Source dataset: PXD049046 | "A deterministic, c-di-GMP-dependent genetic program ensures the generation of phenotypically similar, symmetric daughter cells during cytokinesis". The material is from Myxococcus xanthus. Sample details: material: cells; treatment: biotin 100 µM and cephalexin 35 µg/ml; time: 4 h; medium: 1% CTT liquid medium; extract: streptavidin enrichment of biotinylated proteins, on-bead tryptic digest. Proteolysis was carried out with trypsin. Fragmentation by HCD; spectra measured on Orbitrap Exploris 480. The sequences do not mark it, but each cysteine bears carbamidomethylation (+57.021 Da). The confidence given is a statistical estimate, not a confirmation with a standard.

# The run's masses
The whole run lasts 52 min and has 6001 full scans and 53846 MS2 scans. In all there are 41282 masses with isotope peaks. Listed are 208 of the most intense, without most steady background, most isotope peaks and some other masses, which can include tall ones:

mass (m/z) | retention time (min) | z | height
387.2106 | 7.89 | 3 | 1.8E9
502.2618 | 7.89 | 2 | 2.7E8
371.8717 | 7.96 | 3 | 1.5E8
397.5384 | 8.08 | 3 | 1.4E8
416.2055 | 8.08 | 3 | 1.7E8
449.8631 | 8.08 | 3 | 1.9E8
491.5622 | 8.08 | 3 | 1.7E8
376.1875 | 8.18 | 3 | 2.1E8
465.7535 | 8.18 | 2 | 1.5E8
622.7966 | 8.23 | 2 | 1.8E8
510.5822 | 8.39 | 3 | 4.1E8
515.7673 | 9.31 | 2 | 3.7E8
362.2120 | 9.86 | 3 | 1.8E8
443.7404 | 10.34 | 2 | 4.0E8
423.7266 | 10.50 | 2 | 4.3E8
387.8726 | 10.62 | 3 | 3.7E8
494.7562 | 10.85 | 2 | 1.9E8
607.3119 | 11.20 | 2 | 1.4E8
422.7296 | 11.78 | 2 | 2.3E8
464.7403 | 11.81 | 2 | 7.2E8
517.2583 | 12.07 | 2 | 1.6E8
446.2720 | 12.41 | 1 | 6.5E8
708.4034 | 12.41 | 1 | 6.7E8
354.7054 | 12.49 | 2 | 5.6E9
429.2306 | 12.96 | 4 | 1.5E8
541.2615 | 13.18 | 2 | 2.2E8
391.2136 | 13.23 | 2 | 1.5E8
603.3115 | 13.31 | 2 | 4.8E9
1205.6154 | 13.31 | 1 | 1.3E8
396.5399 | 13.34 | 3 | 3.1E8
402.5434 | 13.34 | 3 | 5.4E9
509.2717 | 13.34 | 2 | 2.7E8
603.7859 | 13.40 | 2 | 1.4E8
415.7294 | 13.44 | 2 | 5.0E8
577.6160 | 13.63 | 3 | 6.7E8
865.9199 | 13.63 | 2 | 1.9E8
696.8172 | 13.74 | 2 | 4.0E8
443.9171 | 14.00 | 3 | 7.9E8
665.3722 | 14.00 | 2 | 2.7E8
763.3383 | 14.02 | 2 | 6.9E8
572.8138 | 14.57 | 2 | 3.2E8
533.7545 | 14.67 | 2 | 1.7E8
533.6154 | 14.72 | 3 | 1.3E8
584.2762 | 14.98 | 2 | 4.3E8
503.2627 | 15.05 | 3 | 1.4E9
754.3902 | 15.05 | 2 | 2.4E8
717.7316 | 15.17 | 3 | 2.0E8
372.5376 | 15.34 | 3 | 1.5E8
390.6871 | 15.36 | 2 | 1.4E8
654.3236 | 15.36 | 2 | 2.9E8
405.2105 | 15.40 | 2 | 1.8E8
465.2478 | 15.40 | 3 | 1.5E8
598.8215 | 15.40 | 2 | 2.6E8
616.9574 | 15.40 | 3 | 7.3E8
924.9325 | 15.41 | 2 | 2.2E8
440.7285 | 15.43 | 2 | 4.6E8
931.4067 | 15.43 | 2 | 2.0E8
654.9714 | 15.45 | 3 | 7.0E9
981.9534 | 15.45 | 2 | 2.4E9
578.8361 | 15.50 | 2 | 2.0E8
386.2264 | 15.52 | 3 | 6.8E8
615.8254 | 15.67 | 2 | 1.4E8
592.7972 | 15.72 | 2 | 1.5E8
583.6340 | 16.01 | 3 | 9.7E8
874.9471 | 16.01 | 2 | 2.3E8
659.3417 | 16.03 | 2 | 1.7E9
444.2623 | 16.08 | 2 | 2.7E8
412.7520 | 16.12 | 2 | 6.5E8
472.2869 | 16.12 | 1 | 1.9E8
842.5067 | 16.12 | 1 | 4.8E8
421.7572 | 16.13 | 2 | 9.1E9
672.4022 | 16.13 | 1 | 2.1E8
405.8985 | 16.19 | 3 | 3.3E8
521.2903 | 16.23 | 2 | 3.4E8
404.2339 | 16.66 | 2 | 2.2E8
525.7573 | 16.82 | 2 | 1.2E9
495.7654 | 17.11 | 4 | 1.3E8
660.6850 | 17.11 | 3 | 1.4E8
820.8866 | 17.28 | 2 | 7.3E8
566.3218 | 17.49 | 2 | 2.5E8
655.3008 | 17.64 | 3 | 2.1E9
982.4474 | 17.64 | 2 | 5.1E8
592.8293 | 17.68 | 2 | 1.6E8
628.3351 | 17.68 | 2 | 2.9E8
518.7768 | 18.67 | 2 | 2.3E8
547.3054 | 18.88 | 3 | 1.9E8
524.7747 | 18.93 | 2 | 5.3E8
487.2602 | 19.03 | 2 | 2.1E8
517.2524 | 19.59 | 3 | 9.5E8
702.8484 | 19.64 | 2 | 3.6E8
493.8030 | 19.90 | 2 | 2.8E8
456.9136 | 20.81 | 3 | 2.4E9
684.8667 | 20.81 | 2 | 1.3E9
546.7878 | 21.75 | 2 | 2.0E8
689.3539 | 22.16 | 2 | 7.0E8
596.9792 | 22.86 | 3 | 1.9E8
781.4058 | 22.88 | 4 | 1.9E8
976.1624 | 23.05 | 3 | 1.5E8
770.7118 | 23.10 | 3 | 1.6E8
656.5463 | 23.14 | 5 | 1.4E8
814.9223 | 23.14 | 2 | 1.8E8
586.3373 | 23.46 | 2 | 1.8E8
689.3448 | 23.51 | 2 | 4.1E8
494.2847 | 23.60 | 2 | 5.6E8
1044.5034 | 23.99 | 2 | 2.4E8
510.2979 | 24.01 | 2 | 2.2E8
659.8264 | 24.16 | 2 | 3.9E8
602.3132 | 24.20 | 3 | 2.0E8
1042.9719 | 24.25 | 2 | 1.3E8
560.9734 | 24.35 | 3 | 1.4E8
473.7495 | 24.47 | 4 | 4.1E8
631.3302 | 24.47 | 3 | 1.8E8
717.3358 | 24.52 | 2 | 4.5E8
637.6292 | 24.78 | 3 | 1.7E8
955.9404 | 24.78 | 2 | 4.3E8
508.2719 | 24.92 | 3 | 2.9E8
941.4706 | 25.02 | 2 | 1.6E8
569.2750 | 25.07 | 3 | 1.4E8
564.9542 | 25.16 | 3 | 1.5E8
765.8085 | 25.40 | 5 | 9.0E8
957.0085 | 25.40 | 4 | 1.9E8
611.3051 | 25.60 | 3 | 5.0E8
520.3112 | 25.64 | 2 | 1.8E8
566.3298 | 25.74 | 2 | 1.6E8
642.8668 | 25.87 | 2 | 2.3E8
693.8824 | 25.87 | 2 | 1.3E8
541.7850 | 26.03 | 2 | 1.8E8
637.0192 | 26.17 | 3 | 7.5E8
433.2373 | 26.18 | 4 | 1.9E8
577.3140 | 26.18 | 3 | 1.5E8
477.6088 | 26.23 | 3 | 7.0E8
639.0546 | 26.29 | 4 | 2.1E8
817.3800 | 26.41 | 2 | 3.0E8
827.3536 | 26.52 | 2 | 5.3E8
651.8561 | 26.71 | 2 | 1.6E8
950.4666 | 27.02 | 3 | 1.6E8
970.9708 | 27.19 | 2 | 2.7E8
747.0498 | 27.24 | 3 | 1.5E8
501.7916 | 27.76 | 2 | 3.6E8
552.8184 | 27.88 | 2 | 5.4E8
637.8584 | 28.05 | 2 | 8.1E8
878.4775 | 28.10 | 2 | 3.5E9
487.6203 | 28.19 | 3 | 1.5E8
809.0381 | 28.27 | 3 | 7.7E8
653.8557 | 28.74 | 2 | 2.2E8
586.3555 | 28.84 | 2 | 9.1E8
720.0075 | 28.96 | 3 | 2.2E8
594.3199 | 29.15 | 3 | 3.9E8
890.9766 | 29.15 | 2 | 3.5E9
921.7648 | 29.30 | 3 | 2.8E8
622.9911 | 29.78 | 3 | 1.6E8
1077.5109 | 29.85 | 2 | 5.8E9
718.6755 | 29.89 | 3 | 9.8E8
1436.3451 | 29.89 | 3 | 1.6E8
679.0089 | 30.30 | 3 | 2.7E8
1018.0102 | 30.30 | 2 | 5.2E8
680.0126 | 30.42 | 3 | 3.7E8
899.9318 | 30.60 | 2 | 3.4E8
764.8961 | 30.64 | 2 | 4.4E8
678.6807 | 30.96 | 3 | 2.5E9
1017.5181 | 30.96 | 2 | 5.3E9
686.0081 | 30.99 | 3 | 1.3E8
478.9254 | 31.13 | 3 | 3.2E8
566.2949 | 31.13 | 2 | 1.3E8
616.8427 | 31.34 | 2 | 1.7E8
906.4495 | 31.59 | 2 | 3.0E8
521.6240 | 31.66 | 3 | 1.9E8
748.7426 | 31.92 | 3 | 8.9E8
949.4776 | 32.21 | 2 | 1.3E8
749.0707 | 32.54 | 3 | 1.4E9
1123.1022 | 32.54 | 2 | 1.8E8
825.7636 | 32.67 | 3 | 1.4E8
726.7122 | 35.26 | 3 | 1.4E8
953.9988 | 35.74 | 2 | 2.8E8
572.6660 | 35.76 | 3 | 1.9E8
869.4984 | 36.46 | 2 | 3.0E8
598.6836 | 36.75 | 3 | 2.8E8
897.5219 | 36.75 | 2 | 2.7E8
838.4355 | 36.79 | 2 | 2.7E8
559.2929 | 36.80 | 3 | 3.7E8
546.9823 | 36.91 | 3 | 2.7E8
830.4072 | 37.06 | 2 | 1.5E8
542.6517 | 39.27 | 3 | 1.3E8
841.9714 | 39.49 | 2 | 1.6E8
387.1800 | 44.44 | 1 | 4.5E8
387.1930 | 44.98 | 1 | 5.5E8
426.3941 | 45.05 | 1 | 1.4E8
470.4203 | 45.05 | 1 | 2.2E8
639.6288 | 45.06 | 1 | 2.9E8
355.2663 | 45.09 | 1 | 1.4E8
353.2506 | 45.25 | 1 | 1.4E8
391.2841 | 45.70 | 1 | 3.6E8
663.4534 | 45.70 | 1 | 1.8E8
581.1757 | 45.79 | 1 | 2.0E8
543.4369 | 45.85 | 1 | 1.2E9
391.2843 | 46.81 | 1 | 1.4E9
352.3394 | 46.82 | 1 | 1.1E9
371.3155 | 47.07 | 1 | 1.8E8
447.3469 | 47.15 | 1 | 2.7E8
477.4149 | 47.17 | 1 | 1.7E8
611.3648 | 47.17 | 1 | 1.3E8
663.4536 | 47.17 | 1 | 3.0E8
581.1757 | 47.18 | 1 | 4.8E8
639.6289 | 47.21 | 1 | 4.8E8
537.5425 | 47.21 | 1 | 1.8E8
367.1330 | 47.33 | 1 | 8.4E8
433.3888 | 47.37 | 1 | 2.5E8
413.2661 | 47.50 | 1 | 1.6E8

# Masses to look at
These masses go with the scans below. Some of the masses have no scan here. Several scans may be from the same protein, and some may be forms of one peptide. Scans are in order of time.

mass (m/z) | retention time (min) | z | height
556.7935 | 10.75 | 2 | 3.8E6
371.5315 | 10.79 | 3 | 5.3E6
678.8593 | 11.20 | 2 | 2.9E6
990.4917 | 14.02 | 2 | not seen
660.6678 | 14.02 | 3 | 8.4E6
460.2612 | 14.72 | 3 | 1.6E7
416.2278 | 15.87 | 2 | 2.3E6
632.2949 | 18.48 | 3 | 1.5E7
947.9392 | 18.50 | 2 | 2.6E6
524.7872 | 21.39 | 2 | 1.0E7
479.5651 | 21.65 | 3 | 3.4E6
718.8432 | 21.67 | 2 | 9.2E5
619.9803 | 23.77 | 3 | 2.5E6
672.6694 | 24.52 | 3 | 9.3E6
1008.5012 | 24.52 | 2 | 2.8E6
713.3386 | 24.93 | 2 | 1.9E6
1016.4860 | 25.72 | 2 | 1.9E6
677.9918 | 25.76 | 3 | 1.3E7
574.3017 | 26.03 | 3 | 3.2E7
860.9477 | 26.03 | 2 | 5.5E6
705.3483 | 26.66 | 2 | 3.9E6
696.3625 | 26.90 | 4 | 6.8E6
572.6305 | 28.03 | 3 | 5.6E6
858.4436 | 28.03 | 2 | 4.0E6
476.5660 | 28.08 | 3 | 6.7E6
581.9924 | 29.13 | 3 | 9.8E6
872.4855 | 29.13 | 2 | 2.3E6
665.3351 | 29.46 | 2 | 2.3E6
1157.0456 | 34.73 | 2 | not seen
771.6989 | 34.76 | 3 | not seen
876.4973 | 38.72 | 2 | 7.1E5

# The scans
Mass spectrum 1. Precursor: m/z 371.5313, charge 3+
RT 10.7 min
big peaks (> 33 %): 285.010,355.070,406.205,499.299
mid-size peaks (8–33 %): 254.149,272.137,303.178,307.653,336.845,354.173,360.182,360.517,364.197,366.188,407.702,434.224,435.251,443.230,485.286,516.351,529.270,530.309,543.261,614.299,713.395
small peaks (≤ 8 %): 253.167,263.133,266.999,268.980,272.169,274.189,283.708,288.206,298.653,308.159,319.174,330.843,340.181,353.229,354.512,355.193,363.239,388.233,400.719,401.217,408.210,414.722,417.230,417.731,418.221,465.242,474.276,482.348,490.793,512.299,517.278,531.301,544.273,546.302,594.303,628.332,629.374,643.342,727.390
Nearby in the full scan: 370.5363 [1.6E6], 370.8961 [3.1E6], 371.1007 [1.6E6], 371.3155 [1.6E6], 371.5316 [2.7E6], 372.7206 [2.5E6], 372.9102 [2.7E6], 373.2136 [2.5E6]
Peak identities: 263.133 (y5-H2O++); 272.137 (y5++); 298.653 (y6-H2O++); 307.653 (y6++); 319.174 (y3); 355.193 (y7-H2O++); 364.197 (y7++); 406.205 (y4); 414.722 (y8++); 434.224 (y9-H2O++); 443.230 (y9++); 543.261 (y5); 614.299 (y6); 727.390 (y7)
Peptide call: NLGTIAHSGSR
Reliability: 99%
Source protein: Chaperone protein HtpG (htpG, Q1CZI7)

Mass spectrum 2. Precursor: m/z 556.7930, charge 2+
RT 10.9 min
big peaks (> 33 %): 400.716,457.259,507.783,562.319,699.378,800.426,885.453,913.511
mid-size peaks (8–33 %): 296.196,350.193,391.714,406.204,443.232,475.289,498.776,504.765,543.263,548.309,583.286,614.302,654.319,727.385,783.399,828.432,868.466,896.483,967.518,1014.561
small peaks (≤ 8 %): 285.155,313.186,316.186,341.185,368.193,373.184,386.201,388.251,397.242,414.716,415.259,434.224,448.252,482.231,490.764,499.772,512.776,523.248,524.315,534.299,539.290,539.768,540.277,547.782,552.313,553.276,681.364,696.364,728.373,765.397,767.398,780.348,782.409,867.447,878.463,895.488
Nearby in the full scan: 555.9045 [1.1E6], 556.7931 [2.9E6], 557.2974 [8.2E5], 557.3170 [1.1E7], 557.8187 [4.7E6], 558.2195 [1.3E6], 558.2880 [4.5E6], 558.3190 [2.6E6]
Same neutral mass as scan 1, in a different charge state and at about the same time. Recurring here: scan 1's y4, y5, y6, y7, y8++ and y9++.
Peak identities: 285.155 (b3); 368.193 (b4-H2O); 386.201 (b4); 406.204 (y4); 414.716 (y8++); 434.224 (y9-H2O++); 443.232 (y9++); 490.764 (y10-H2O++); 499.772 (y10++); 543.263 (y5); 547.782 (p-H2O++); 552.313 (b6-H2O); 614.302 (y6); 727.385 (y7); 828.432 (y8); 867.447 (y9-H2O); 885.453 (y9)
Peptide call: NLGTIAHSGSR
Reliability: 99%
Source protein: Chaperone protein HtpG (htpG, Q1CZI7)
Looks chimeric with: VTITHSSGLAK [z=2] - 475.289 (y5); 562.319 (y6); 699.378 (y7); 783.399 (b8); 800.426 (y8); 896.483 (b9); 913.511 (y9); 967.518 (b10); 1014.561 (y10)

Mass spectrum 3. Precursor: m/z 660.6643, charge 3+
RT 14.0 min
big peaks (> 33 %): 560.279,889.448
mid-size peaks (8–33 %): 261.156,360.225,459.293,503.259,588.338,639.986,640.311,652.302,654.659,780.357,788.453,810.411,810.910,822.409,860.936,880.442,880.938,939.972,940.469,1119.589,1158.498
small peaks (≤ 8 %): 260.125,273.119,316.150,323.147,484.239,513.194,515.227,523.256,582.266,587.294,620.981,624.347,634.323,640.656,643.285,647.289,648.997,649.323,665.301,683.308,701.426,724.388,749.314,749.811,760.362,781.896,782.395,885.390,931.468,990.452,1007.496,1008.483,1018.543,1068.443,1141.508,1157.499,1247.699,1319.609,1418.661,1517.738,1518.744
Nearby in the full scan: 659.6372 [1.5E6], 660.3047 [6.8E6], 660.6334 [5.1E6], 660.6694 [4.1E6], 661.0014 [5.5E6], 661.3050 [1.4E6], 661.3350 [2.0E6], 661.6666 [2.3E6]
Peak identities: 260.125 (b3); 261.156 (y2); 360.225 (y3); 459.293 (y4); 588.338 (y5); 624.347 (y11++); 654.659 (p-H2O+++); 701.426 (y6); 724.388 (y13++); 781.896 (y14++); 782.395 (y14++ isotope); 788.453 (y7); 810.411 (y15++); 810.910 (y15++ isotope); 860.936 (y16++); 880.442 (y17-H2O++); 880.938 (y17-NH3++); 889.448 (y17++); 939.972 (y18++); 940.469 (y18++ isotope); 1018.543 (y9); 1119.589 (y10)
Peptide call: TTGTGDEAKTETSLEVVNK
Reliability: 99%
Source protein: Chaperone protein HtpG (htpG, Q1CZI7)
Looks chimeric with: ISDPAPATCGACGAEGSMTK [z=3] - 316.150 (b3); 484.239 (b5); 523.256 (y5); 652.302 (y6); 780.357 (y8); 1068.443 (y11)

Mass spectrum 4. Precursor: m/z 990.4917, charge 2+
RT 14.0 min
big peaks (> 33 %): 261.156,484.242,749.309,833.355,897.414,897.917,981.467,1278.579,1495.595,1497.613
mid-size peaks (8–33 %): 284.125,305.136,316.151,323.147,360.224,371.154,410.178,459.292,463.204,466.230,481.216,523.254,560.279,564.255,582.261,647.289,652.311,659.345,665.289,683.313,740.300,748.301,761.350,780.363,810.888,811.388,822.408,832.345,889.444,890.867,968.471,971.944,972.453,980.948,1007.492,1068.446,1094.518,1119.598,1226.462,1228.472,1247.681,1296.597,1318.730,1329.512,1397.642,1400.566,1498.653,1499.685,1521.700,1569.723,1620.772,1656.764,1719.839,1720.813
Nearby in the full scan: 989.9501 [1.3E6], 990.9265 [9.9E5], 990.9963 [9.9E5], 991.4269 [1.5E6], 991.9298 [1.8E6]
Same neutral mass as scan 3, in a different charge state and at about the same time. Shared peaks include that scan's y2, y3, y4, y10 and y17++.
Peak identities: 261.156 (y2); 360.224 (y3); 459.292 (y4); 761.350 (b15++); 810.888 (b16++); 811.388 (b16++ isotope); 889.444 (y17++); 981.467 (p-H2O++); 1119.598 (y10); 1247.681 (y11); 1318.730 (y12); 1521.700 (b15); 1620.772 (b16); 1719.839 (b17)
Peptide call: TTGTGDEAKTETSLEVVNK
Reliability: 90%
Source protein: Chaperone protein HtpG (htpG, Q1CZI7)
Looks chimeric with: ISDPAPATCGACGAEGSMTK [z=2] - 316.151 (b3); 484.242 (b5); 523.254 (y5); 780.363 (y8); 1068.446 (y11); 1228.472 (y12); 1400.566 (y14); 1497.613 (y15)

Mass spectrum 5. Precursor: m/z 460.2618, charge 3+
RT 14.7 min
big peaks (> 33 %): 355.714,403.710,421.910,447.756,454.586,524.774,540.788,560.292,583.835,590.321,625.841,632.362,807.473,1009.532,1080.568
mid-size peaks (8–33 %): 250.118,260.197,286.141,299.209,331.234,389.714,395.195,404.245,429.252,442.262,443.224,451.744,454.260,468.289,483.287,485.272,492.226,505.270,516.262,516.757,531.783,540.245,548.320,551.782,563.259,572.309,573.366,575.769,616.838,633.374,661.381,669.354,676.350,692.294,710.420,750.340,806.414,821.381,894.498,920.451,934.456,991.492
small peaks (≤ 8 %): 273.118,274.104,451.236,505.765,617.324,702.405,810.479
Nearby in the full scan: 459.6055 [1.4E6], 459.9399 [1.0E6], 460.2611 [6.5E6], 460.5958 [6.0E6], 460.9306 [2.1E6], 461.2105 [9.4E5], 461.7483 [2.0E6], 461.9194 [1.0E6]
Peak identities: 260.197 (y2); 274.104 (int ADS); 286.141 (int VAD); 299.209 (b3); 331.234 (y3); 355.714 (y6++); 395.195 (b8-NH3++); 403.710 (b8++); 404.245 (y7++); 442.262 (y4-H2O); 447.756 (y8++); 451.744 (b9-NH3++); 454.260 (p-H2O+++); 454.586 (p-NH3+++); 485.272 (b5); 505.270 (y9++); 516.262 (b10-NH3++); 524.774 (b10++); 531.783 (y10-H2O++); 540.788 (y10++); 551.782 (b11-NH3++); 560.292 (b11++); 572.309 (b6); 573.366 (y5); 590.321 (y11++); 616.838 (b12++); 617.324 (y12-NH3++); 625.841 (y12++); 669.354 (b7); 710.420 (y6); 806.414 (b8); 807.473 (y7); 894.498 (y8); 1009.532 (y9); 1080.568 (y10)
Peptide call: KAVADSPHLEALK
Reliability: 99%
Source protein: Chaperone protein HtpG (htpG, Q1CZI7)

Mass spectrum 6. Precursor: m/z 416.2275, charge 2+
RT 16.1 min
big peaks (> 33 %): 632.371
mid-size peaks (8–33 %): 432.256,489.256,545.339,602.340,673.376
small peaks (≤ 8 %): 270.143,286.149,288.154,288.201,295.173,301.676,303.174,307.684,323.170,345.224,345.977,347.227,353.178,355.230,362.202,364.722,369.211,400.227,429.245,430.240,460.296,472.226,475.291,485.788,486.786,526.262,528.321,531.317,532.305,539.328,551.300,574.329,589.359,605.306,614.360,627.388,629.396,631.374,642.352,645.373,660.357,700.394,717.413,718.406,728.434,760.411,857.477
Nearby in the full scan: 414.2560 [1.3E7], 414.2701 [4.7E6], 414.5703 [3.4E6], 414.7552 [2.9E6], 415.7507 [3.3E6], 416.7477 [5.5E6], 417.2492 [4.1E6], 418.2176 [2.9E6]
Peak identities: 286.149 (y2-NH3); 301.676 (y4++); 303.174 (y2); 472.226 (y3-NH3); 489.256 (y3); 602.340 (y4); 673.376 (y5); 760.411 (y6)
Peptide call: ASALWQR
Reliability: 99%
Source protein: Chaperone protein HtpG (htpG, Q1CZI7)

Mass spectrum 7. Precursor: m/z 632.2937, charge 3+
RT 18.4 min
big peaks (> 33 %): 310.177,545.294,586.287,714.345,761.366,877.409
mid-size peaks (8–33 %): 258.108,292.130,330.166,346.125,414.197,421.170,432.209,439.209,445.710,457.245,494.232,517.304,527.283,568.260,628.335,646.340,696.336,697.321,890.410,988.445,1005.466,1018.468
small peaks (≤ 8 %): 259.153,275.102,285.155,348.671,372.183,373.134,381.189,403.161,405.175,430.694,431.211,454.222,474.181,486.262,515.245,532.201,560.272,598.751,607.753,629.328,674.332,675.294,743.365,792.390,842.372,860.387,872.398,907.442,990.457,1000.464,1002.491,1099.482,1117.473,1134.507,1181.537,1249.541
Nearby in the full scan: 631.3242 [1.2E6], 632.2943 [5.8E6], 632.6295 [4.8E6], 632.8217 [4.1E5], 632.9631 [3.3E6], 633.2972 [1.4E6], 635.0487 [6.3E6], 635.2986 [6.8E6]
Peak identities: 258.108 (int EQ); 285.155 (b3-H2O); 292.130 (int QY); 310.177 (y2); 330.166 (int SEI); 346.125 (int TDE); 348.671 (y5-H2O++); 372.183 (b7-H2O++); 373.134 (int DEQ); 381.189 (b7++); 403.161 (int EQY-H2O); 405.175 (int QEF); 414.197 (b4-H2O); 421.170 (int EQY); 430.694 (y6-NH3++); 431.211 (int SEIT); 432.209 (b4); 439.209 (y6++); 445.710 (b8++); 457.245 (y3); 474.181 (int TDEQ); 494.232 (y7-H2O++); 527.283 (b5-H2O); 545.294 (b5); 586.287 (y4); 628.335 (b6-H2O); 646.340 (b6); 696.336 (y5-H2O); 697.321 (y5-NH3); 714.345 (y5); 761.366 (b7); 860.387 (y6-NH3); 872.398 (b8-H2O); 877.409 (y6); 890.410 (b8); 988.445 (y7-NH3); 1000.464 (b9-H2O); 1005.466 (y7); 1018.468 (b9); 1117.473 (y8-NH3); 1134.507 (y8); 1181.537 (b10); 1249.541 (y9)
Peptide call: SKSEITDEQYQEFYK
Reliability: 99%
Source protein: Chaperone protein HtpG (htpG, Q1CZI7)

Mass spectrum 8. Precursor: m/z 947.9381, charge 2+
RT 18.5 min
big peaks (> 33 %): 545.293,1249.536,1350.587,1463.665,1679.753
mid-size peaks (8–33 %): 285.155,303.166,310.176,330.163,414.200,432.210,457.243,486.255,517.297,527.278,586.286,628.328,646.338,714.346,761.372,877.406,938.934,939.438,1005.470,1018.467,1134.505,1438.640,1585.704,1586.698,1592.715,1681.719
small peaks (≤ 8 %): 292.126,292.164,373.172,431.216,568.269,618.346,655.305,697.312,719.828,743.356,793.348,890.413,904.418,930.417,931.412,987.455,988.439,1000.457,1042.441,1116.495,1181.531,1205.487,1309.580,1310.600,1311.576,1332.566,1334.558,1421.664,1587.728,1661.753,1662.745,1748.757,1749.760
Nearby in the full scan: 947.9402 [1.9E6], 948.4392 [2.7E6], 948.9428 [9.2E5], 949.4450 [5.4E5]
The same neutral mass as scan 7, at another charge and at about the same time. Shared peaks include that scan's y2, y3, y4, y5, y6, y7, y8 and y9.
Peak identities: 285.155 (b3-H2O); 292.164 (y2-H2O); 303.166 (b3); 310.176 (y2); 330.163 (int SEI); 414.200 (b4-H2O); 431.216 (int SEIT); 432.210 (b4); 457.243 (y3); 517.297 (a5); 527.278 (b5-H2O); 545.293 (b5); 568.269 (y4-H2O); 586.286 (y4); 618.346 (a6); 628.328 (b6-H2O); 646.338 (b6); 655.305 (b11++); 697.312 (y5-NH3); 714.346 (y5); 719.828 (b12++); 743.356 (b7-H2O); 761.372 (b7); 793.348 (b13++); 877.406 (y6); 890.413 (b8); 904.418 (y14++); 938.934 (p-H2O++); 939.438 (p-NH3++); 987.455 (y7-H2O); 988.439 (y7-NH3); 1000.457 (b9-H2O); 1005.470 (y7); 1018.467 (b9); 1116.495 (y8-H2O); 1134.505 (y8); 1181.531 (b10); 1249.536 (y9); 1309.580 (b11); 1332.566 (y10-H2O); 1350.587 (y10); 1438.640 (b12); 1463.665 (y11); 1585.704 (b13); 1586.698 (b13 isotope); 1592.715 (y12); 1661.753 (y13-H2O); 1662.745 (y13-NH3); 1679.753 (y13); 1748.757 (b14); 1749.760 (b14 isotope)
Peptide call: SKSEITDEQYQEFYK
Reliability: 99%
Source protein: Chaperone protein HtpG (htpG, Q1CZI7)

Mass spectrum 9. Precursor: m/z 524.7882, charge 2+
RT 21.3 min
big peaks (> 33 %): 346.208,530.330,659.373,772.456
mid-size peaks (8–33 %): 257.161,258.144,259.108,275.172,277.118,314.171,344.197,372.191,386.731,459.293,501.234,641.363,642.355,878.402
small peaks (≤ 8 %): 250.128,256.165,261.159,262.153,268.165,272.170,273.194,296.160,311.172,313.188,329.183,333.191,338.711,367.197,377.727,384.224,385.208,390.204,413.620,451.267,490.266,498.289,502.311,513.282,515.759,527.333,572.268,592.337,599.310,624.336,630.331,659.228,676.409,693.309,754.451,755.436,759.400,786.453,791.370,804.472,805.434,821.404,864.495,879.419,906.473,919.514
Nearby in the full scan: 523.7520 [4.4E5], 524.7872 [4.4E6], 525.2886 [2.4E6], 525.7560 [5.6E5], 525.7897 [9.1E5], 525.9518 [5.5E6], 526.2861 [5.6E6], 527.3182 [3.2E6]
Peak identities: 256.165 (int ALA); 257.161 (y2-H2O); 258.144 (y2-NH3); 259.108 (b2-H2O); 261.159 (int FI); 275.172 (y2); 277.118 (b2); 296.160 (int IEA-H2O); 313.188 (int LAQ); 314.171 (int IEA); 329.183 (y3-NH3); 346.208 (y3); 372.191 (b3-H2O); 377.727 (y7-H2O++); 384.224 (int ALAQ); 385.208 (int EALA); 386.731 (y7++); 390.204 (b3); 459.293 (y4); 501.234 (b4-H2O); 530.330 (y5); 572.268 (b5-H2O); 641.363 (y6-H2O); 659.373 (y6); 754.451 (y7-H2O); 755.436 (y7-NH3); 772.456 (y7)
Peptide call: EFIEALAQK
Reliability: 99%
Source protein: Chaperone protein HtpG (htpG, Q1CZI7)

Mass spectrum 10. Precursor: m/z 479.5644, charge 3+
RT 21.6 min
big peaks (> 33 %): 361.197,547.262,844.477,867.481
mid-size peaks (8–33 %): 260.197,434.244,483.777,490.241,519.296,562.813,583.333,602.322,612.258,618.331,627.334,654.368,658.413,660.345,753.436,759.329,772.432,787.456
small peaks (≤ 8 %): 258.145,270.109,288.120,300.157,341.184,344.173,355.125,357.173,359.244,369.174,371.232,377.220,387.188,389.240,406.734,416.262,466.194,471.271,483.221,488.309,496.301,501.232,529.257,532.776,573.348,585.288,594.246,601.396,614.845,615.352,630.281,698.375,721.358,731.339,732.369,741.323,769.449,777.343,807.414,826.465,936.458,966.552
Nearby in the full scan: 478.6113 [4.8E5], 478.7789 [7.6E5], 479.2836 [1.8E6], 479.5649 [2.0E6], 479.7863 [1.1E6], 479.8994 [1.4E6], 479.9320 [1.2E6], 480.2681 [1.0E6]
Peak identities: 344.173 (y2-NH3); 355.125 (b3-H2O); 361.197 (y2); 483.221 (b4-H2O); 490.241 (y3); 501.232 (b4); 529.257 (y4-H2O); 532.776 (y8++); 547.262 (y4); 612.258 (b5-H2O); 630.281 (b5); 660.345 (y5); 759.329 (b6-H2O); 777.343 (b6); 807.414 (y6); 936.458 (y7)
Peptide call: EDQKEFLGEWR
Reliability: 99%
Source protein: Chaperone protein HtpG (htpG, Q1CZI7)
Looks chimeric with: IGEGLVELK [z=2] - 260.197 (y2); 300.157 (b3); 389.240 (y3); 488.309 (y4); 601.396 (y5); 658.413 (y6); 698.375 (b7); 787.456 (y7); 844.477 (y8)

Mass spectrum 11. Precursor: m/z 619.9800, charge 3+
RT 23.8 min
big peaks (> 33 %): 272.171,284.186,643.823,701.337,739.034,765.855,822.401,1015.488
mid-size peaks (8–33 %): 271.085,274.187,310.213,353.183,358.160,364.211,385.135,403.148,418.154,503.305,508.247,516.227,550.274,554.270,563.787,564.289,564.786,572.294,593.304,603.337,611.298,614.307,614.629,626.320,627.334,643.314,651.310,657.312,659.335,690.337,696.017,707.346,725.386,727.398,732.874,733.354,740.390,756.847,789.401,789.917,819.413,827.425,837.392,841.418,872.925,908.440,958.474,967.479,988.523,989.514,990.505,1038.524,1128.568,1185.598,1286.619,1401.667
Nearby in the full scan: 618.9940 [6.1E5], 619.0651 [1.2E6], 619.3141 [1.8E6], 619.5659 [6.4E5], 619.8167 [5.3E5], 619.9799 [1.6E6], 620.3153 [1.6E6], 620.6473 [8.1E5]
Peak identities: 310.213 (b3-H2O); 358.160 (int IED); 403.148 (int EDTG); 508.247 (y9++); 564.786 (y10++); 572.294 (b5); 593.304 (y11++); 603.337 (y5); 614.307 (p-NH3+++); 643.823 (y12++); 701.337 (y13++); 740.390 (y6); 756.847 (y14-H2O++); 765.855 (y14++); 822.401 (y15++); 827.425 (y7); 872.925 (y16++); 958.474 (y8); 1015.488 (y9); 1128.568 (y10); 1185.598 (y11); 1286.619 (y12); 1401.667 (y13)
Peptide call: LTIEDTGIGMSHDELVK
Reliability: 99%
Source protein: Chaperone protein HtpG (htpG, Q1CZI7)

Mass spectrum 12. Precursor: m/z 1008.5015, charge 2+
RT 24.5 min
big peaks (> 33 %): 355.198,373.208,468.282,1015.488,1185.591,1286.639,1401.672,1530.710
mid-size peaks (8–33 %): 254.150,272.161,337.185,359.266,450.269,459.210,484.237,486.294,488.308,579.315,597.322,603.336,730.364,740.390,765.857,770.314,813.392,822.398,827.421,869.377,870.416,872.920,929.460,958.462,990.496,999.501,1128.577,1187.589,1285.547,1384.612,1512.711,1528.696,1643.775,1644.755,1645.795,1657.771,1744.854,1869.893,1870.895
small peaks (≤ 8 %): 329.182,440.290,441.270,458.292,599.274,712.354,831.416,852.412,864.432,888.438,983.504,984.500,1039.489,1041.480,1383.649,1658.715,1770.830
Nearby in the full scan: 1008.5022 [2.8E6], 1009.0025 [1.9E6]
Relative to scan 11, the neutral mass is about 158.07 Da heavier. The peaks in common include that scan's y9, y10, y11, y12, y13, y14++, y15++ and y16++. Moved by the same mass: that scan's b5 to 730.364 (b7 here).
Peak identities: 254.150 (b3-H2O); 272.161 (b3); 329.182 (int TGIG); 355.198 (b4-H2O); 359.266 (y3); 373.208 (b4); 459.210 (int TIED); 468.282 (b5-H2O); 486.294 (b5); 488.308 (y4); 597.322 (b6-H2O); 603.336 (y5); 712.354 (b7-H2O); 730.364 (b7); 740.390 (y6); 765.857 (y14++); 813.392 (b8-H2O); 822.398 (y15++); 827.421 (y7); 831.416 (b8); 870.416 (b9-H2O); 872.920 (y16++); 888.438 (b9); 929.460 (y17++); 958.462 (y8); 983.504 (b10-H2O); 984.500 (b10-H2O isotope); 999.501 (p-H2O++); 1015.488 (y9); 1128.577 (y10); 1185.591 (y11); 1286.639 (y12); 1383.649 (y13-H2O); 1401.672 (y13); 1512.711 (y14-H2O); 1528.696 (b15); 1530.710 (y14); 1643.775 (y15); 1744.854 (y16); 1770.830 (b17); 1869.893 (b18); 1870.895 (b18 isotope)
Peptide call: GTLTIEDTGIGMSHDELVK
Reliability: 99%
Source protein: Chaperone protein HtpG (htpG, Q1CZI7)

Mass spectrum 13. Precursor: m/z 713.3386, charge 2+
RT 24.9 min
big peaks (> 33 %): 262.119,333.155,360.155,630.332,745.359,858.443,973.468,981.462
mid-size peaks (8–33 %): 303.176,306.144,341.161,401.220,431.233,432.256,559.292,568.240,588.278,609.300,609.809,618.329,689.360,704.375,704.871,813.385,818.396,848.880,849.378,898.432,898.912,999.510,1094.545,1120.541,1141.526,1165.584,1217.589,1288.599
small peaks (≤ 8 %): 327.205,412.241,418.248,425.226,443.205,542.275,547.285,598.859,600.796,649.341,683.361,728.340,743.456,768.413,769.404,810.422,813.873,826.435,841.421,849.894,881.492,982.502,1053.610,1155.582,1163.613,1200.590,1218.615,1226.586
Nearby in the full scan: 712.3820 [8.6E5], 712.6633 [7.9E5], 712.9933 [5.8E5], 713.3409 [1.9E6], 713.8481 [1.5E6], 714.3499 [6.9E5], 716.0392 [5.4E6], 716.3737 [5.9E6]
Peak identities: 303.176 (y2); 306.144 (b3); 360.155 (int PFD); 431.233 (y3); 559.292 (y4); 568.240 (b5); 609.300 (y10++); 630.332 (y5); 745.359 (y6); 841.421 (y7-NH3); 849.378 (b8-H2O); 858.443 (y7); 973.468 (y8); 1120.541 (y9); 1217.589 (y10)
Peptide call: (pyro)-QPPFDLDAQQQR
Reliability: 99%
Source protein: Chaperone protein HtpG (htpG, Q1CZI7)

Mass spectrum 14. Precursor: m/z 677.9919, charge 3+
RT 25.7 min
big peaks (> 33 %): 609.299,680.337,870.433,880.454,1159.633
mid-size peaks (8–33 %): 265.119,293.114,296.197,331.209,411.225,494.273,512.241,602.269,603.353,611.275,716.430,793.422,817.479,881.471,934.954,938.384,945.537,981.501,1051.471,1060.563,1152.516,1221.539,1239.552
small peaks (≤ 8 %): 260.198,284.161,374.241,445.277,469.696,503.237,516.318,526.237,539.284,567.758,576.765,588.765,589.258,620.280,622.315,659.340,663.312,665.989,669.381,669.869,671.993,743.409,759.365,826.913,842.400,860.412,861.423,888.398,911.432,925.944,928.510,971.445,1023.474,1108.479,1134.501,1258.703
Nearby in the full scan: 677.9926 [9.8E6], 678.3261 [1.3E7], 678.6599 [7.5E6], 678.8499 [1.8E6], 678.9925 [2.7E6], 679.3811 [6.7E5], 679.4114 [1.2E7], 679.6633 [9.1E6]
Peak identities: 265.119 (a2); 293.114 (b2); 331.209 (y3); 469.696 (b8++); 494.273 (y4); 526.237 (b9++); 539.284 (y10-NH3++); 567.758 (b10-H2O++); 576.765 (b10++); 609.299 (y5); 611.275 (b11-H2O++); 620.280 (b11++); 663.312 (y6-NH3); 671.993 (p-H2O+++); 680.337 (y6); 793.422 (y7); 826.913 (y15++); 861.423 (y16-H2O++); 870.433 (y16++); 880.454 (y8); 925.944 (y17-H2O++); 934.954 (y17++); 938.384 (b8); 981.501 (y9); 1023.474 (a9); 1051.471 (b9); 1134.501 (b10-H2O); 1152.516 (b10); 1221.539 (b11-H2O); 1239.552 (b11)
Peptide call: YESSREEGLTSLADYVGR
Reliability: 99%
Source protein: Chaperone protein HtpG (htpG, Q1CZI7)

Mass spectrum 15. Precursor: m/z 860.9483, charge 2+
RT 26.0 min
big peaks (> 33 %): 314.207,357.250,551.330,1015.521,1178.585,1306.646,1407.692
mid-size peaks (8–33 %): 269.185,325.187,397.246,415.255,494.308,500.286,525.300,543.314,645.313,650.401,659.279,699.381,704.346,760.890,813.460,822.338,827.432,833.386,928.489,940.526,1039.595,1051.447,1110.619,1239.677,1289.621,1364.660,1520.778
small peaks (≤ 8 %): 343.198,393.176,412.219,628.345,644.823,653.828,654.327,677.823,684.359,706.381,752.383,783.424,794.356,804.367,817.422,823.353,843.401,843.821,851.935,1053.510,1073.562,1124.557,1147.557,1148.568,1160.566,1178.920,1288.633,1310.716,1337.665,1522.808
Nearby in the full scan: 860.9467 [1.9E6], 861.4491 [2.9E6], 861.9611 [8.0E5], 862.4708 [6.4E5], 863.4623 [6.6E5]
Peak identities: 314.207 (b3); 325.187 (int ITQ-H2O); 343.198 (int ITQ); 357.250 (y3); 393.176 (int TQY); 397.246 (b4-H2O); 415.255 (b4); 494.308 (y4); 525.300 (b5-H2O); 543.314 (b5); 551.330 (y5); 644.823 (y11-H2O++); 645.313 (y11-NH3++); 650.401 (y6); 653.828 (y11++); 654.327 (y11++ isotope); 704.346 (y12++); 706.381 (b6); 752.383 (y13-NH3++); 760.890 (y13++); 813.460 (y7); 928.489 (y8); 1015.521 (y9); 1160.566 (y10-H2O); 1178.585 (y10); 1288.633 (y11-H2O); 1289.621 (y11-NH3); 1306.646 (y11); 1364.660 (b12); 1407.692 (y12); 1520.778 (y13)
Peptide call: SLITQYSDYVGHPIK
Reliability: 99%
Source protein: Chaperone protein HtpG (htpG, Q1CZI7)

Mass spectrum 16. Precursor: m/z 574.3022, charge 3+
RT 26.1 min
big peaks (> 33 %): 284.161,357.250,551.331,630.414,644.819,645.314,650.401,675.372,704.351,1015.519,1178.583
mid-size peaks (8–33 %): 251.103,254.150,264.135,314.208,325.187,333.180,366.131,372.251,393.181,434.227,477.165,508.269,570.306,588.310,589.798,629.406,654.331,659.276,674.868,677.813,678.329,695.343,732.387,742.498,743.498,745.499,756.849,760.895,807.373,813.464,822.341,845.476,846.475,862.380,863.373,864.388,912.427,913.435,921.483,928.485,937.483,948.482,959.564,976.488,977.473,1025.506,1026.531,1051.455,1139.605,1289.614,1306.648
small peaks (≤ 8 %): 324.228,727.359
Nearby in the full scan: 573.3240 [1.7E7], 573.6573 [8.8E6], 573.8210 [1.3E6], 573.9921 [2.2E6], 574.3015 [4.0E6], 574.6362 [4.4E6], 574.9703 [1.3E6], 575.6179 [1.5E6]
Same neutral mass as scan 15, at another charge and at about the same time. Shared peaks include that scan's y6, y7, y8, y9, y10, y11, y12++ and y13++.
Peak identities: 251.103 (int YS); 314.208 (b3); 357.250 (y3); 366.131 (int YSD); 393.181 (int TQY); 508.269 (y9++); 551.331 (y5); 589.798 (y10++); 644.819 (y11-H2O++); 645.314 (y11-NH3++); 650.401 (y6); 695.343 (y12-H2O++); 704.351 (y12++); 760.895 (y13++); 813.464 (y7); 928.485 (y8); 1015.519 (y9); 1178.583 (y10); 1289.614 (y11-NH3); 1306.648 (y11)
Peptide call: SLITQYSDYVGHPIK
Reliability: 99%
Source protein: Chaperone protein HtpG (htpG, Q1CZI7)

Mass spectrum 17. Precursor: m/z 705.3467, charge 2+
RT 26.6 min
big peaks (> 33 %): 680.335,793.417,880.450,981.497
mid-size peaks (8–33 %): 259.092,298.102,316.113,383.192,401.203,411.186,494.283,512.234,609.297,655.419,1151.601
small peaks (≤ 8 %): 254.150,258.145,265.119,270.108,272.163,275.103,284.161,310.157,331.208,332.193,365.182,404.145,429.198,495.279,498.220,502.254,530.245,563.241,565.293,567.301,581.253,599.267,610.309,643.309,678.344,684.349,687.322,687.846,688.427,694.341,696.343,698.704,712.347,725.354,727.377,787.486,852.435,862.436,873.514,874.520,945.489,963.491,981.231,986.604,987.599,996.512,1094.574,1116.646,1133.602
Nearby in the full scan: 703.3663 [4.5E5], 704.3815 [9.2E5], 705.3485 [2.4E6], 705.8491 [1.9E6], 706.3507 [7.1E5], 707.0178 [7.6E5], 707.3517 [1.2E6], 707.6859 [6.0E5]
Against scan 14, the neutral mass is about 622.28 Da lighter. Shared peaks include that scan's y3, y5, y6, y7, y8 and y9. Moved by the same mass: scan 14's b8 to 316.113 (b3 here), b9 to 429.198 (b4 here), b10 to 530.245 (b5 here).
Peak identities: 259.092 (b2); 298.102 (b3-H2O); 316.113 (b3); 331.208 (y3); 401.203 (a4); 411.186 (b4-H2O); 429.198 (b4); 512.234 (b5-H2O); 530.245 (b5); 567.301 (y11-H2O++); 599.267 (b6-H2O); 609.297 (y5); 680.335 (y6); 696.343 (p-H2O++); 712.347 (b7-H2O); 793.417 (y7); 862.436 (y8-H2O); 880.450 (y8); 963.491 (y9-H2O); 981.497 (y9); 1094.574 (y10); 1133.602 (y11-H2O); 1151.601 (y11)
Peptide call: EEGLTSLADYVGR
Reliability: 99%
Source protein: Chaperone protein HtpG (htpG, Q1CZI7)

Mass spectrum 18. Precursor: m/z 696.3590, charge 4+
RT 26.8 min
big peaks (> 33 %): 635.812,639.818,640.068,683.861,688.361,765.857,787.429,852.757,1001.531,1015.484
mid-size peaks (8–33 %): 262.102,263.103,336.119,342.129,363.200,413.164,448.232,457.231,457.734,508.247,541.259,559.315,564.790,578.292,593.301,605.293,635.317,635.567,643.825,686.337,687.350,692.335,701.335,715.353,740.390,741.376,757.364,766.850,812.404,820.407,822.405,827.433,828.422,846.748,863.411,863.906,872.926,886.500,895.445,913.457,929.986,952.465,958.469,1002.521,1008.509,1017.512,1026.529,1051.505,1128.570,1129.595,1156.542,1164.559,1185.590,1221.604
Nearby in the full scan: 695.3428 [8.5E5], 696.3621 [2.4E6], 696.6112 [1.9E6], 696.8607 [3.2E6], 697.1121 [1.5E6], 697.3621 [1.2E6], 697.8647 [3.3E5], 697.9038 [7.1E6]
Compared with scan 12, this peptide measures about 766.42 Da heavier. The peaks in common include scan 12's y7, y8, y9, y10, y11, y14++, y15++ and y16++.
Peak identities: 342.129 (int PDE); 413.164 (int PDEA); 457.231 (int DELV); 508.247 (y9++); 541.259 (int PDEAK); 564.790 (y10++); 593.301 (y11++); 635.317 (y12-NH3++); 639.818 (y24++++); 640.068 (y24++++ isotope); 643.825 (y12++); 692.335 (y13-H2O++); 701.335 (y13++); 740.390 (y6); 765.857 (y14++); 820.407 (y23+++); 822.405 (y15++); 827.433 (y7); 852.757 (y24+++); 863.906 (y16-H2O++); 872.926 (y16++); 958.469 (y8); 1008.509 (y19++); 1015.484 (y9); 1128.570 (y10); 1185.590 (y11); 1221.604 (y23-NH3++)
Peptide call: LIPDEAKGTLTIEDTGIGMSHDELVK
Reliability: 99%
Source protein: Chaperone protein HtpG (htpG, Q1CZI7)
Looks chimeric with: GLGYDVVEIDVGR [z=2] - 605.293 (b6); 688.361 (y6); 787.429 (y7); 886.500 (y8); 1001.531 (y9)

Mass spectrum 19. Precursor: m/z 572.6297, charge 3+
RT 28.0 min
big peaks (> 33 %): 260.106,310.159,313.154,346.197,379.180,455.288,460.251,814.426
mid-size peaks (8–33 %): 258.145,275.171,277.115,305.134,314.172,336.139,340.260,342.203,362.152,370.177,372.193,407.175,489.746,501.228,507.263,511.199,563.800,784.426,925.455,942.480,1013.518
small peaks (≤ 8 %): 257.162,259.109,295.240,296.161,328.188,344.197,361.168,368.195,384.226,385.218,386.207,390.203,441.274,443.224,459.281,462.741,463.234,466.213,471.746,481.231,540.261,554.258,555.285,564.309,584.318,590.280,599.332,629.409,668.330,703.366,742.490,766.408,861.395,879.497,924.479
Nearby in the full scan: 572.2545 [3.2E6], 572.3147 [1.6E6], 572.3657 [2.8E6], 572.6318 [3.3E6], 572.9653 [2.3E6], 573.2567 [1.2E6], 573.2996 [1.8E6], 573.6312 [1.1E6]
Relative to scan 9, the neutral mass is about 667.31 Da heavier. Shared peaks include scan 9's b2, b3 and y2. Moved by the same mass: that scan's y3 to 1013.518 (y7 here).
Peak identities: 257.162 (y2-H2O); 258.145 (y2-NH3); 259.109 (b2-H2O); 275.171 (y2); 277.115 (b2); 296.161 (int IEA-H2O); 314.172 (int IEA); 372.193 (b3-H2O); 384.226 (int ALAQ); 385.218 (y3-H2O); 386.207 (y3-NH3); 390.203 (b3); 443.224 (y4-NH3); 460.251 (y4); 463.234 (y6-NH3++); 471.746 (y6++); 501.228 (b4-H2O); 507.263 (y7++); 540.261 (int QK(bio)G); 555.285 (y8-NH3++); 563.800 (y8++); 590.280 (b5); 599.332 (y9++); 703.366 (b6); 814.426 (y5); 925.455 (y6-NH3); 942.480 (y6); 1013.518 (y7)
Peptide call: EFIEALAQK(bio)GQQK
Reliability: 90%
Source protein: Chaperone protein HtpG (htpG, Q1CZI7)

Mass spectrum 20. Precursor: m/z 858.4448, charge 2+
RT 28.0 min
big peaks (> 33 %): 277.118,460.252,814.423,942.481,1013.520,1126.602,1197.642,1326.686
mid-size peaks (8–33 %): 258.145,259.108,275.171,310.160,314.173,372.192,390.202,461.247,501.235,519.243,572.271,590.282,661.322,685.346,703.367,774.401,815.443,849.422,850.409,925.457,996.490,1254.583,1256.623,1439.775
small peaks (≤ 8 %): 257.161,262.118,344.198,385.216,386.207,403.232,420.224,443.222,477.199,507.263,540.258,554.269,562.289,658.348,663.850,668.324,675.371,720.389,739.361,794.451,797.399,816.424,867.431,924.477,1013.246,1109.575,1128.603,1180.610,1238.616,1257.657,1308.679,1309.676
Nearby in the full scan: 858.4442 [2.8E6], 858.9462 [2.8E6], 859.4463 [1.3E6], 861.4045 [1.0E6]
Same neutral mass as scan 19, in a different charge state and at about the same time. Recurring here: that scan's b5, b6, y2, y4, y5, y6, y7 and y7++.
Peak identities: 257.161 (y2-H2O); 258.145 (y2-NH3); 259.108 (b2-H2O); 275.171 (y2); 277.118 (b2); 314.173 (int IEA); 372.192 (b3-H2O); 386.207 (y3-NH3); 390.202 (b3); 403.232 (y3); 443.222 (y4-NH3); 460.252 (y4); 501.235 (b4-H2O); 507.263 (y7++); 519.243 (b4); 540.258 (int QK(bio)G); 562.289 (a5); 572.271 (b5-H2O); 590.282 (b5); 663.850 (y10++); 675.371 (a6); 703.367 (b6); 720.389 (y11++); 774.401 (b7); 797.399 (y5-NH3); 814.423 (y5); 925.457 (y6-NH3); 942.481 (y6); 996.490 (y7-NH3); 1013.520 (y7); 1109.575 (y8-NH3); 1126.602 (y8); 1180.610 (y9-NH3); 1197.642 (y9); 1238.616 (b9-H2O); 1256.623 (b9); 1308.679 (y10-H2O); 1309.676 (y10-H2O isotope); 1326.686 (y10); 1439.775 (y11)
Peptide call: EFIEALAQK(bio)GQQK
Reliability: 90%
Source protein: Chaperone protein HtpG (htpG, Q1CZI7)

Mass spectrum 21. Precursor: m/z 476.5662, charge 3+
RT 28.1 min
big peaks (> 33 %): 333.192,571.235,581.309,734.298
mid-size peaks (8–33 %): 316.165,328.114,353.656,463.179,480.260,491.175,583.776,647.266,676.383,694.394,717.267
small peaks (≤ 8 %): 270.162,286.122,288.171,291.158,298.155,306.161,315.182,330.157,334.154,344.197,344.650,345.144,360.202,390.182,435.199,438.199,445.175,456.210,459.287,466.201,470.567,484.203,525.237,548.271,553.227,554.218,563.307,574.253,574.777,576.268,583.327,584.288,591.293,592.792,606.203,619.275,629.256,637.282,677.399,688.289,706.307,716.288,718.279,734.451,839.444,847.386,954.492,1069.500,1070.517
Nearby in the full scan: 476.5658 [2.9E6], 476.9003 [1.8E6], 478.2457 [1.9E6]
Peak identities: 286.122 (b5++); 291.158 (y4++); 306.161 (int FW-CO); 315.182 (y2-H2O); 316.165 (y2-NH3); 328.114 (int PDD); 333.192 (y2); 334.154 (int FW); 438.199 (b4-H2O); 456.210 (b4); 466.201 (b8-NH3++); 470.567 (p-H2O+++); 480.260 (y3); 491.175 (int PDDY); 553.227 (b5-H2O); 571.235 (b5); 581.309 (y4); 583.776 (y9-H2O++); 592.792 (y9++); 676.383 (y5-H2O); 694.394 (y5); 706.307 (a6); 716.288 (b6-H2O); 717.267 (b6-NH3); 734.298 (b6); 839.444 (y6-H2O); 847.386 (b7); 1069.500 (y8-H2O)
Peptide call: DKPDDYLTFWK
Reliability: 99%
Source protein: Chaperone protein HtpG (htpG, Q1CZI7)

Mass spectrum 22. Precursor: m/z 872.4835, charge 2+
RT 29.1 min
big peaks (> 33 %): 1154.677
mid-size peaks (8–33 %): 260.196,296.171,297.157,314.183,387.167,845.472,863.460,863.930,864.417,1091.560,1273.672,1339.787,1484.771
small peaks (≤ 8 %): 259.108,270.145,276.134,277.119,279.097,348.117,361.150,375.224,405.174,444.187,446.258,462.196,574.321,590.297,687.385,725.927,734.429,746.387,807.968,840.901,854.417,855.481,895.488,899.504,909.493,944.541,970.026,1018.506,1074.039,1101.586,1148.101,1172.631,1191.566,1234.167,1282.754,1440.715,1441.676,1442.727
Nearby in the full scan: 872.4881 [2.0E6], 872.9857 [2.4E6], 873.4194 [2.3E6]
Peak identities: 259.108 (b2-H2O); 260.196 (y2); 276.134 (int FQ); 277.119 (b2); 314.183 (int QGK); 375.224 (y3); 387.167 (b3-H2O); 405.174 (b3); 444.187 (b4-H2O); 446.258 (y4); 462.196 (b4); 574.321 (y5); 590.297 (b5); 725.927 (y14-NH3++); 734.429 (y14++); 807.968 (y15++); 845.472 (y8); 899.504 (b8); 944.541 (y9); 1154.677 (y11); 1282.754 (y12); 1339.787 (y13); 1484.771 (b14)
Peptide call: EFQGKPLVSALQADLK
Reliability: 99%
Source protein: Chaperone protein HtpG (htpG, Q1CZI7)

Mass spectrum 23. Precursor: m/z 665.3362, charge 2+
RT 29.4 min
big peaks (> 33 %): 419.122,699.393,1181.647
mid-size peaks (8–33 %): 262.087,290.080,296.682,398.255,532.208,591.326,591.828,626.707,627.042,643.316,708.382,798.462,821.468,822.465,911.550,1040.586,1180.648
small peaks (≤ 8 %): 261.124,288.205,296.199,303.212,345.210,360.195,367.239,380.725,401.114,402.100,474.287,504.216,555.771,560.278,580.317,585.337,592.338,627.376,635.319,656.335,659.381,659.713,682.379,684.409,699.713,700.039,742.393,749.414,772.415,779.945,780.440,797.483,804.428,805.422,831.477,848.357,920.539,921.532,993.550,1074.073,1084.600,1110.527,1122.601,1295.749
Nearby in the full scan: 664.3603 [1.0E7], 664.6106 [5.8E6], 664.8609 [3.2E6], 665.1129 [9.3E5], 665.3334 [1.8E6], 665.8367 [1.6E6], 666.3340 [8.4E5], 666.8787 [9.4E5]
Peak identities: 262.087 (a2); 288.205 (y2); 290.080 (b2); 401.114 (b3-H2O); 419.122 (b3); 474.287 (y3); 532.208 (b4); 656.335 (p-H2O++); 699.393 (y5); 798.462 (y6); 911.550 (y7); 1040.586 (y8)
Peptide call: CEELVPQWLR
Reliability: 99%
Source protein: Chaperone protein HtpG (htpG, Q1CZI7)
Looks chimeric with: INLAEQGYDLNKIPYVIQYNKR [z=4] - 303.212 (y2); 580.317 (y4); 708.382 (y5); 821.468 (y6); 1180.648 (y9)

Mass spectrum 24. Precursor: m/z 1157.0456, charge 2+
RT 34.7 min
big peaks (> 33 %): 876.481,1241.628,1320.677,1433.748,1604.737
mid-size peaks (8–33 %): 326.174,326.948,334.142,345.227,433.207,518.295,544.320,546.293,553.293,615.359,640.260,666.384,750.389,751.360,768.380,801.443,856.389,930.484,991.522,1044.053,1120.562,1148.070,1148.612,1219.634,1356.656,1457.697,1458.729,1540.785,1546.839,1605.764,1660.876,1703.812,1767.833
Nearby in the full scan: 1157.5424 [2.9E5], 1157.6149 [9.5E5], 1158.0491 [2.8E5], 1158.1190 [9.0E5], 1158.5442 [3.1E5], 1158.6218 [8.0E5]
Peak identities: 334.142 (b3); 345.227 (y3); 433.207 (b4); 518.295 (a5); 544.320 (y5); 546.293 (b5); 615.359 (y6); 801.443 (y7); 856.389 (b7); 930.484 (y8); 1241.628 (y11); 1356.656 (y12); 1457.697 (y13); 1604.737 (y14); 1703.812 (y15-CH4SO); 1767.833 (y15)
Peptide call: GFEVLYM(ox)TDPVDEWAAQGLR
Reliability: 99%
Source protein: Chaperone protein HtpG (htpG, Q1CZI7)
Looks chimeric with: INTPDLNILTVEDPVEYQLK [z=2] - 876.481 (y7); 1320.677 (y11); 1433.748 (y12); 1546.839 (y13); 1660.876 (y14)

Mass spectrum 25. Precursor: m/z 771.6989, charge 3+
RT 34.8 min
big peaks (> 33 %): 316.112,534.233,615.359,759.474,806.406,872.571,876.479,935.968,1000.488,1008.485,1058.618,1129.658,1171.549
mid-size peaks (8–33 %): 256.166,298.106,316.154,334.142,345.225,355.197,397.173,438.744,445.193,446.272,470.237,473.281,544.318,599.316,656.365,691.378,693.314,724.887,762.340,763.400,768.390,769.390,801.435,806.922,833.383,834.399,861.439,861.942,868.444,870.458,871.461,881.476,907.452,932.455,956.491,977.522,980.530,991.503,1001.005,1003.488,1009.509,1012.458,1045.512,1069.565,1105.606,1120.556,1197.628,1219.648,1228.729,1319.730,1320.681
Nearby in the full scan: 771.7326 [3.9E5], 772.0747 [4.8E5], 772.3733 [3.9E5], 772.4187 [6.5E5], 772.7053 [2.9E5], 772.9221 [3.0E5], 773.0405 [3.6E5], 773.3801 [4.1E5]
The same neutral mass as scan 24, at another charge and at about the same time. Recurring here: scan 24's b3, y3, y5, y6 and y7.
Peak identities: 334.142 (b3); 345.225 (y3); 473.281 (y4); 544.318 (y5); 615.359 (y6); 801.435 (y7); 1045.512 (y9)
Peptide call: GFEVLYM(ox)TDPVDEWAAQGLR
Reliability: 90%
Source protein: Chaperone protein HtpG (htpG, Q1CZI7)
Looks chimeric with: EGEVAGEISLLTGLR [z=2] - 316.112 (b3); 446.272 (y4); 759.474 (y7); 1058.618 (y10); 1129.658 (y11); 1228.729 (y12)

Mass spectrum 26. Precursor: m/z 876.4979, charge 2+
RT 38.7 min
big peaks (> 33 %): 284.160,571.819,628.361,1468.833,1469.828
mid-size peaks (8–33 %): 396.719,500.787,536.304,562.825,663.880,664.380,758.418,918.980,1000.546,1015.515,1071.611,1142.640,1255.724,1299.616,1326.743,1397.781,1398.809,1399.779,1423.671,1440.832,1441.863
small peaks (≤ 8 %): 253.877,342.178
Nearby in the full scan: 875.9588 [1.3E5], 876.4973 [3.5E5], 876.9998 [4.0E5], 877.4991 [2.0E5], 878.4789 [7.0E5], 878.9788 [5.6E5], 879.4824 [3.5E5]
Peak identities: 284.160 (y3); 500.787 (b9++); 536.304 (b10++); 562.825 (b11-H2O++); 571.819 (b11++); 628.361 (b12++); 663.880 (b13++); 664.380 (b13++ isotope); 1000.546 (b9); 1071.611 (b10); 1142.640 (b11); 1255.724 (b12); 1326.743 (b13); 1397.781 (b14); 1440.832 (a15); 1468.833 (b15); 1469.828 (b15 isotope)
Peptide call: RMTGLLTQVAALAAAPAP
Reliability: 90%
Source protein: Chaperone protein HtpG (htpG, Q1CZI7)

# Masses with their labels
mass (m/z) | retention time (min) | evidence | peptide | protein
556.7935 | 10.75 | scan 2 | NLGTIAHSGSR | htpG
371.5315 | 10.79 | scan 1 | NLGTIAHSGSR | htpG
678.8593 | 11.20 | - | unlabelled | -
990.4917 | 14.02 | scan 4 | TTGTGDEAKTETSLEVVNK | htpG
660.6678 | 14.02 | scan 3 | TTGTGDEAKTETSLEVVNK | htpG
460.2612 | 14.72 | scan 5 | KAVADSPHLEALK | htpG
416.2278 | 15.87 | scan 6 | ASALWQR | htpG
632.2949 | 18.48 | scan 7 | SKSEITDEQYQEFYK | htpG
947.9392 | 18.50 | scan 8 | SKSEITDEQYQEFYK | htpG
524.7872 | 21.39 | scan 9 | EFIEALAQK | htpG
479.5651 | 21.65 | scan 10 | EDQKEFLGEWR | htpG
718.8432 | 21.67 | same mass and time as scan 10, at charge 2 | EDQKEFLGEWR | htpG
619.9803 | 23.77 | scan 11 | LTIEDTGIGMSHDELVK | htpG
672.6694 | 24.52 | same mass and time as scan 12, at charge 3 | GTLTIEDTGIGMSHDELVK | htpG
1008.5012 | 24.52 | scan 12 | GTLTIEDTGIGMSHDELVK | htpG
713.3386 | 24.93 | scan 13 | (pyro)-QPPFDLDAQQQR | htpG
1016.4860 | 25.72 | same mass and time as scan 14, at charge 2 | YESSREEGLTSLADYVGR | htpG
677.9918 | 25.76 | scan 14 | YESSREEGLTSLADYVGR | htpG
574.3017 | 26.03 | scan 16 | SLITQYSDYVGHPIK | htpG
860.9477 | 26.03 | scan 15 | SLITQYSDYVGHPIK | htpG
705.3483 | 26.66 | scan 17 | EEGLTSLADYVGR | htpG
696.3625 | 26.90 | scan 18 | LIPDEAKGTLTIEDTGIGMSHDELVK | htpG
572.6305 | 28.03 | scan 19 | EFIEALAQK(bio)GQQK | htpG
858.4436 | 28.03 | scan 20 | EFIEALAQK(bio)GQQK | htpG
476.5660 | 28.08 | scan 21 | DKPDDYLTFWK | htpG
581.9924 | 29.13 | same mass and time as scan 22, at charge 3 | EFQGKPLVSALQADLK | htpG
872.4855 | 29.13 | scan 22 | EFQGKPLVSALQADLK | htpG
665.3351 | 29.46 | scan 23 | CEELVPQWLR | htpG
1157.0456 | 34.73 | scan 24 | GFEVLYM(ox)TDPVDEWAAQGLR | htpG
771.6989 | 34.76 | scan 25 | GFEVLYM(ox)TDPVDEWAAQGLR | htpG
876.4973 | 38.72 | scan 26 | RMTGLLTQVAALAAAPAP | htpG

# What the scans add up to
- Scans 1, 2, 3, 4, 5, 6, 7, 8, 9, 10, 11, 12, 13, 14, 15, 16, 17, 18, 19, 20, 21, 22, 23, 24, 25 and 26: 20 peptides of Chaperone protein HtpG (htpG, Q1CZI7). These scans cover residues 72-121, 187-197, 200-214, 220-260, 292-303, 318-327, 374-384, 410-427, 444-456, 459-494 and 627-644 of its 654 residues.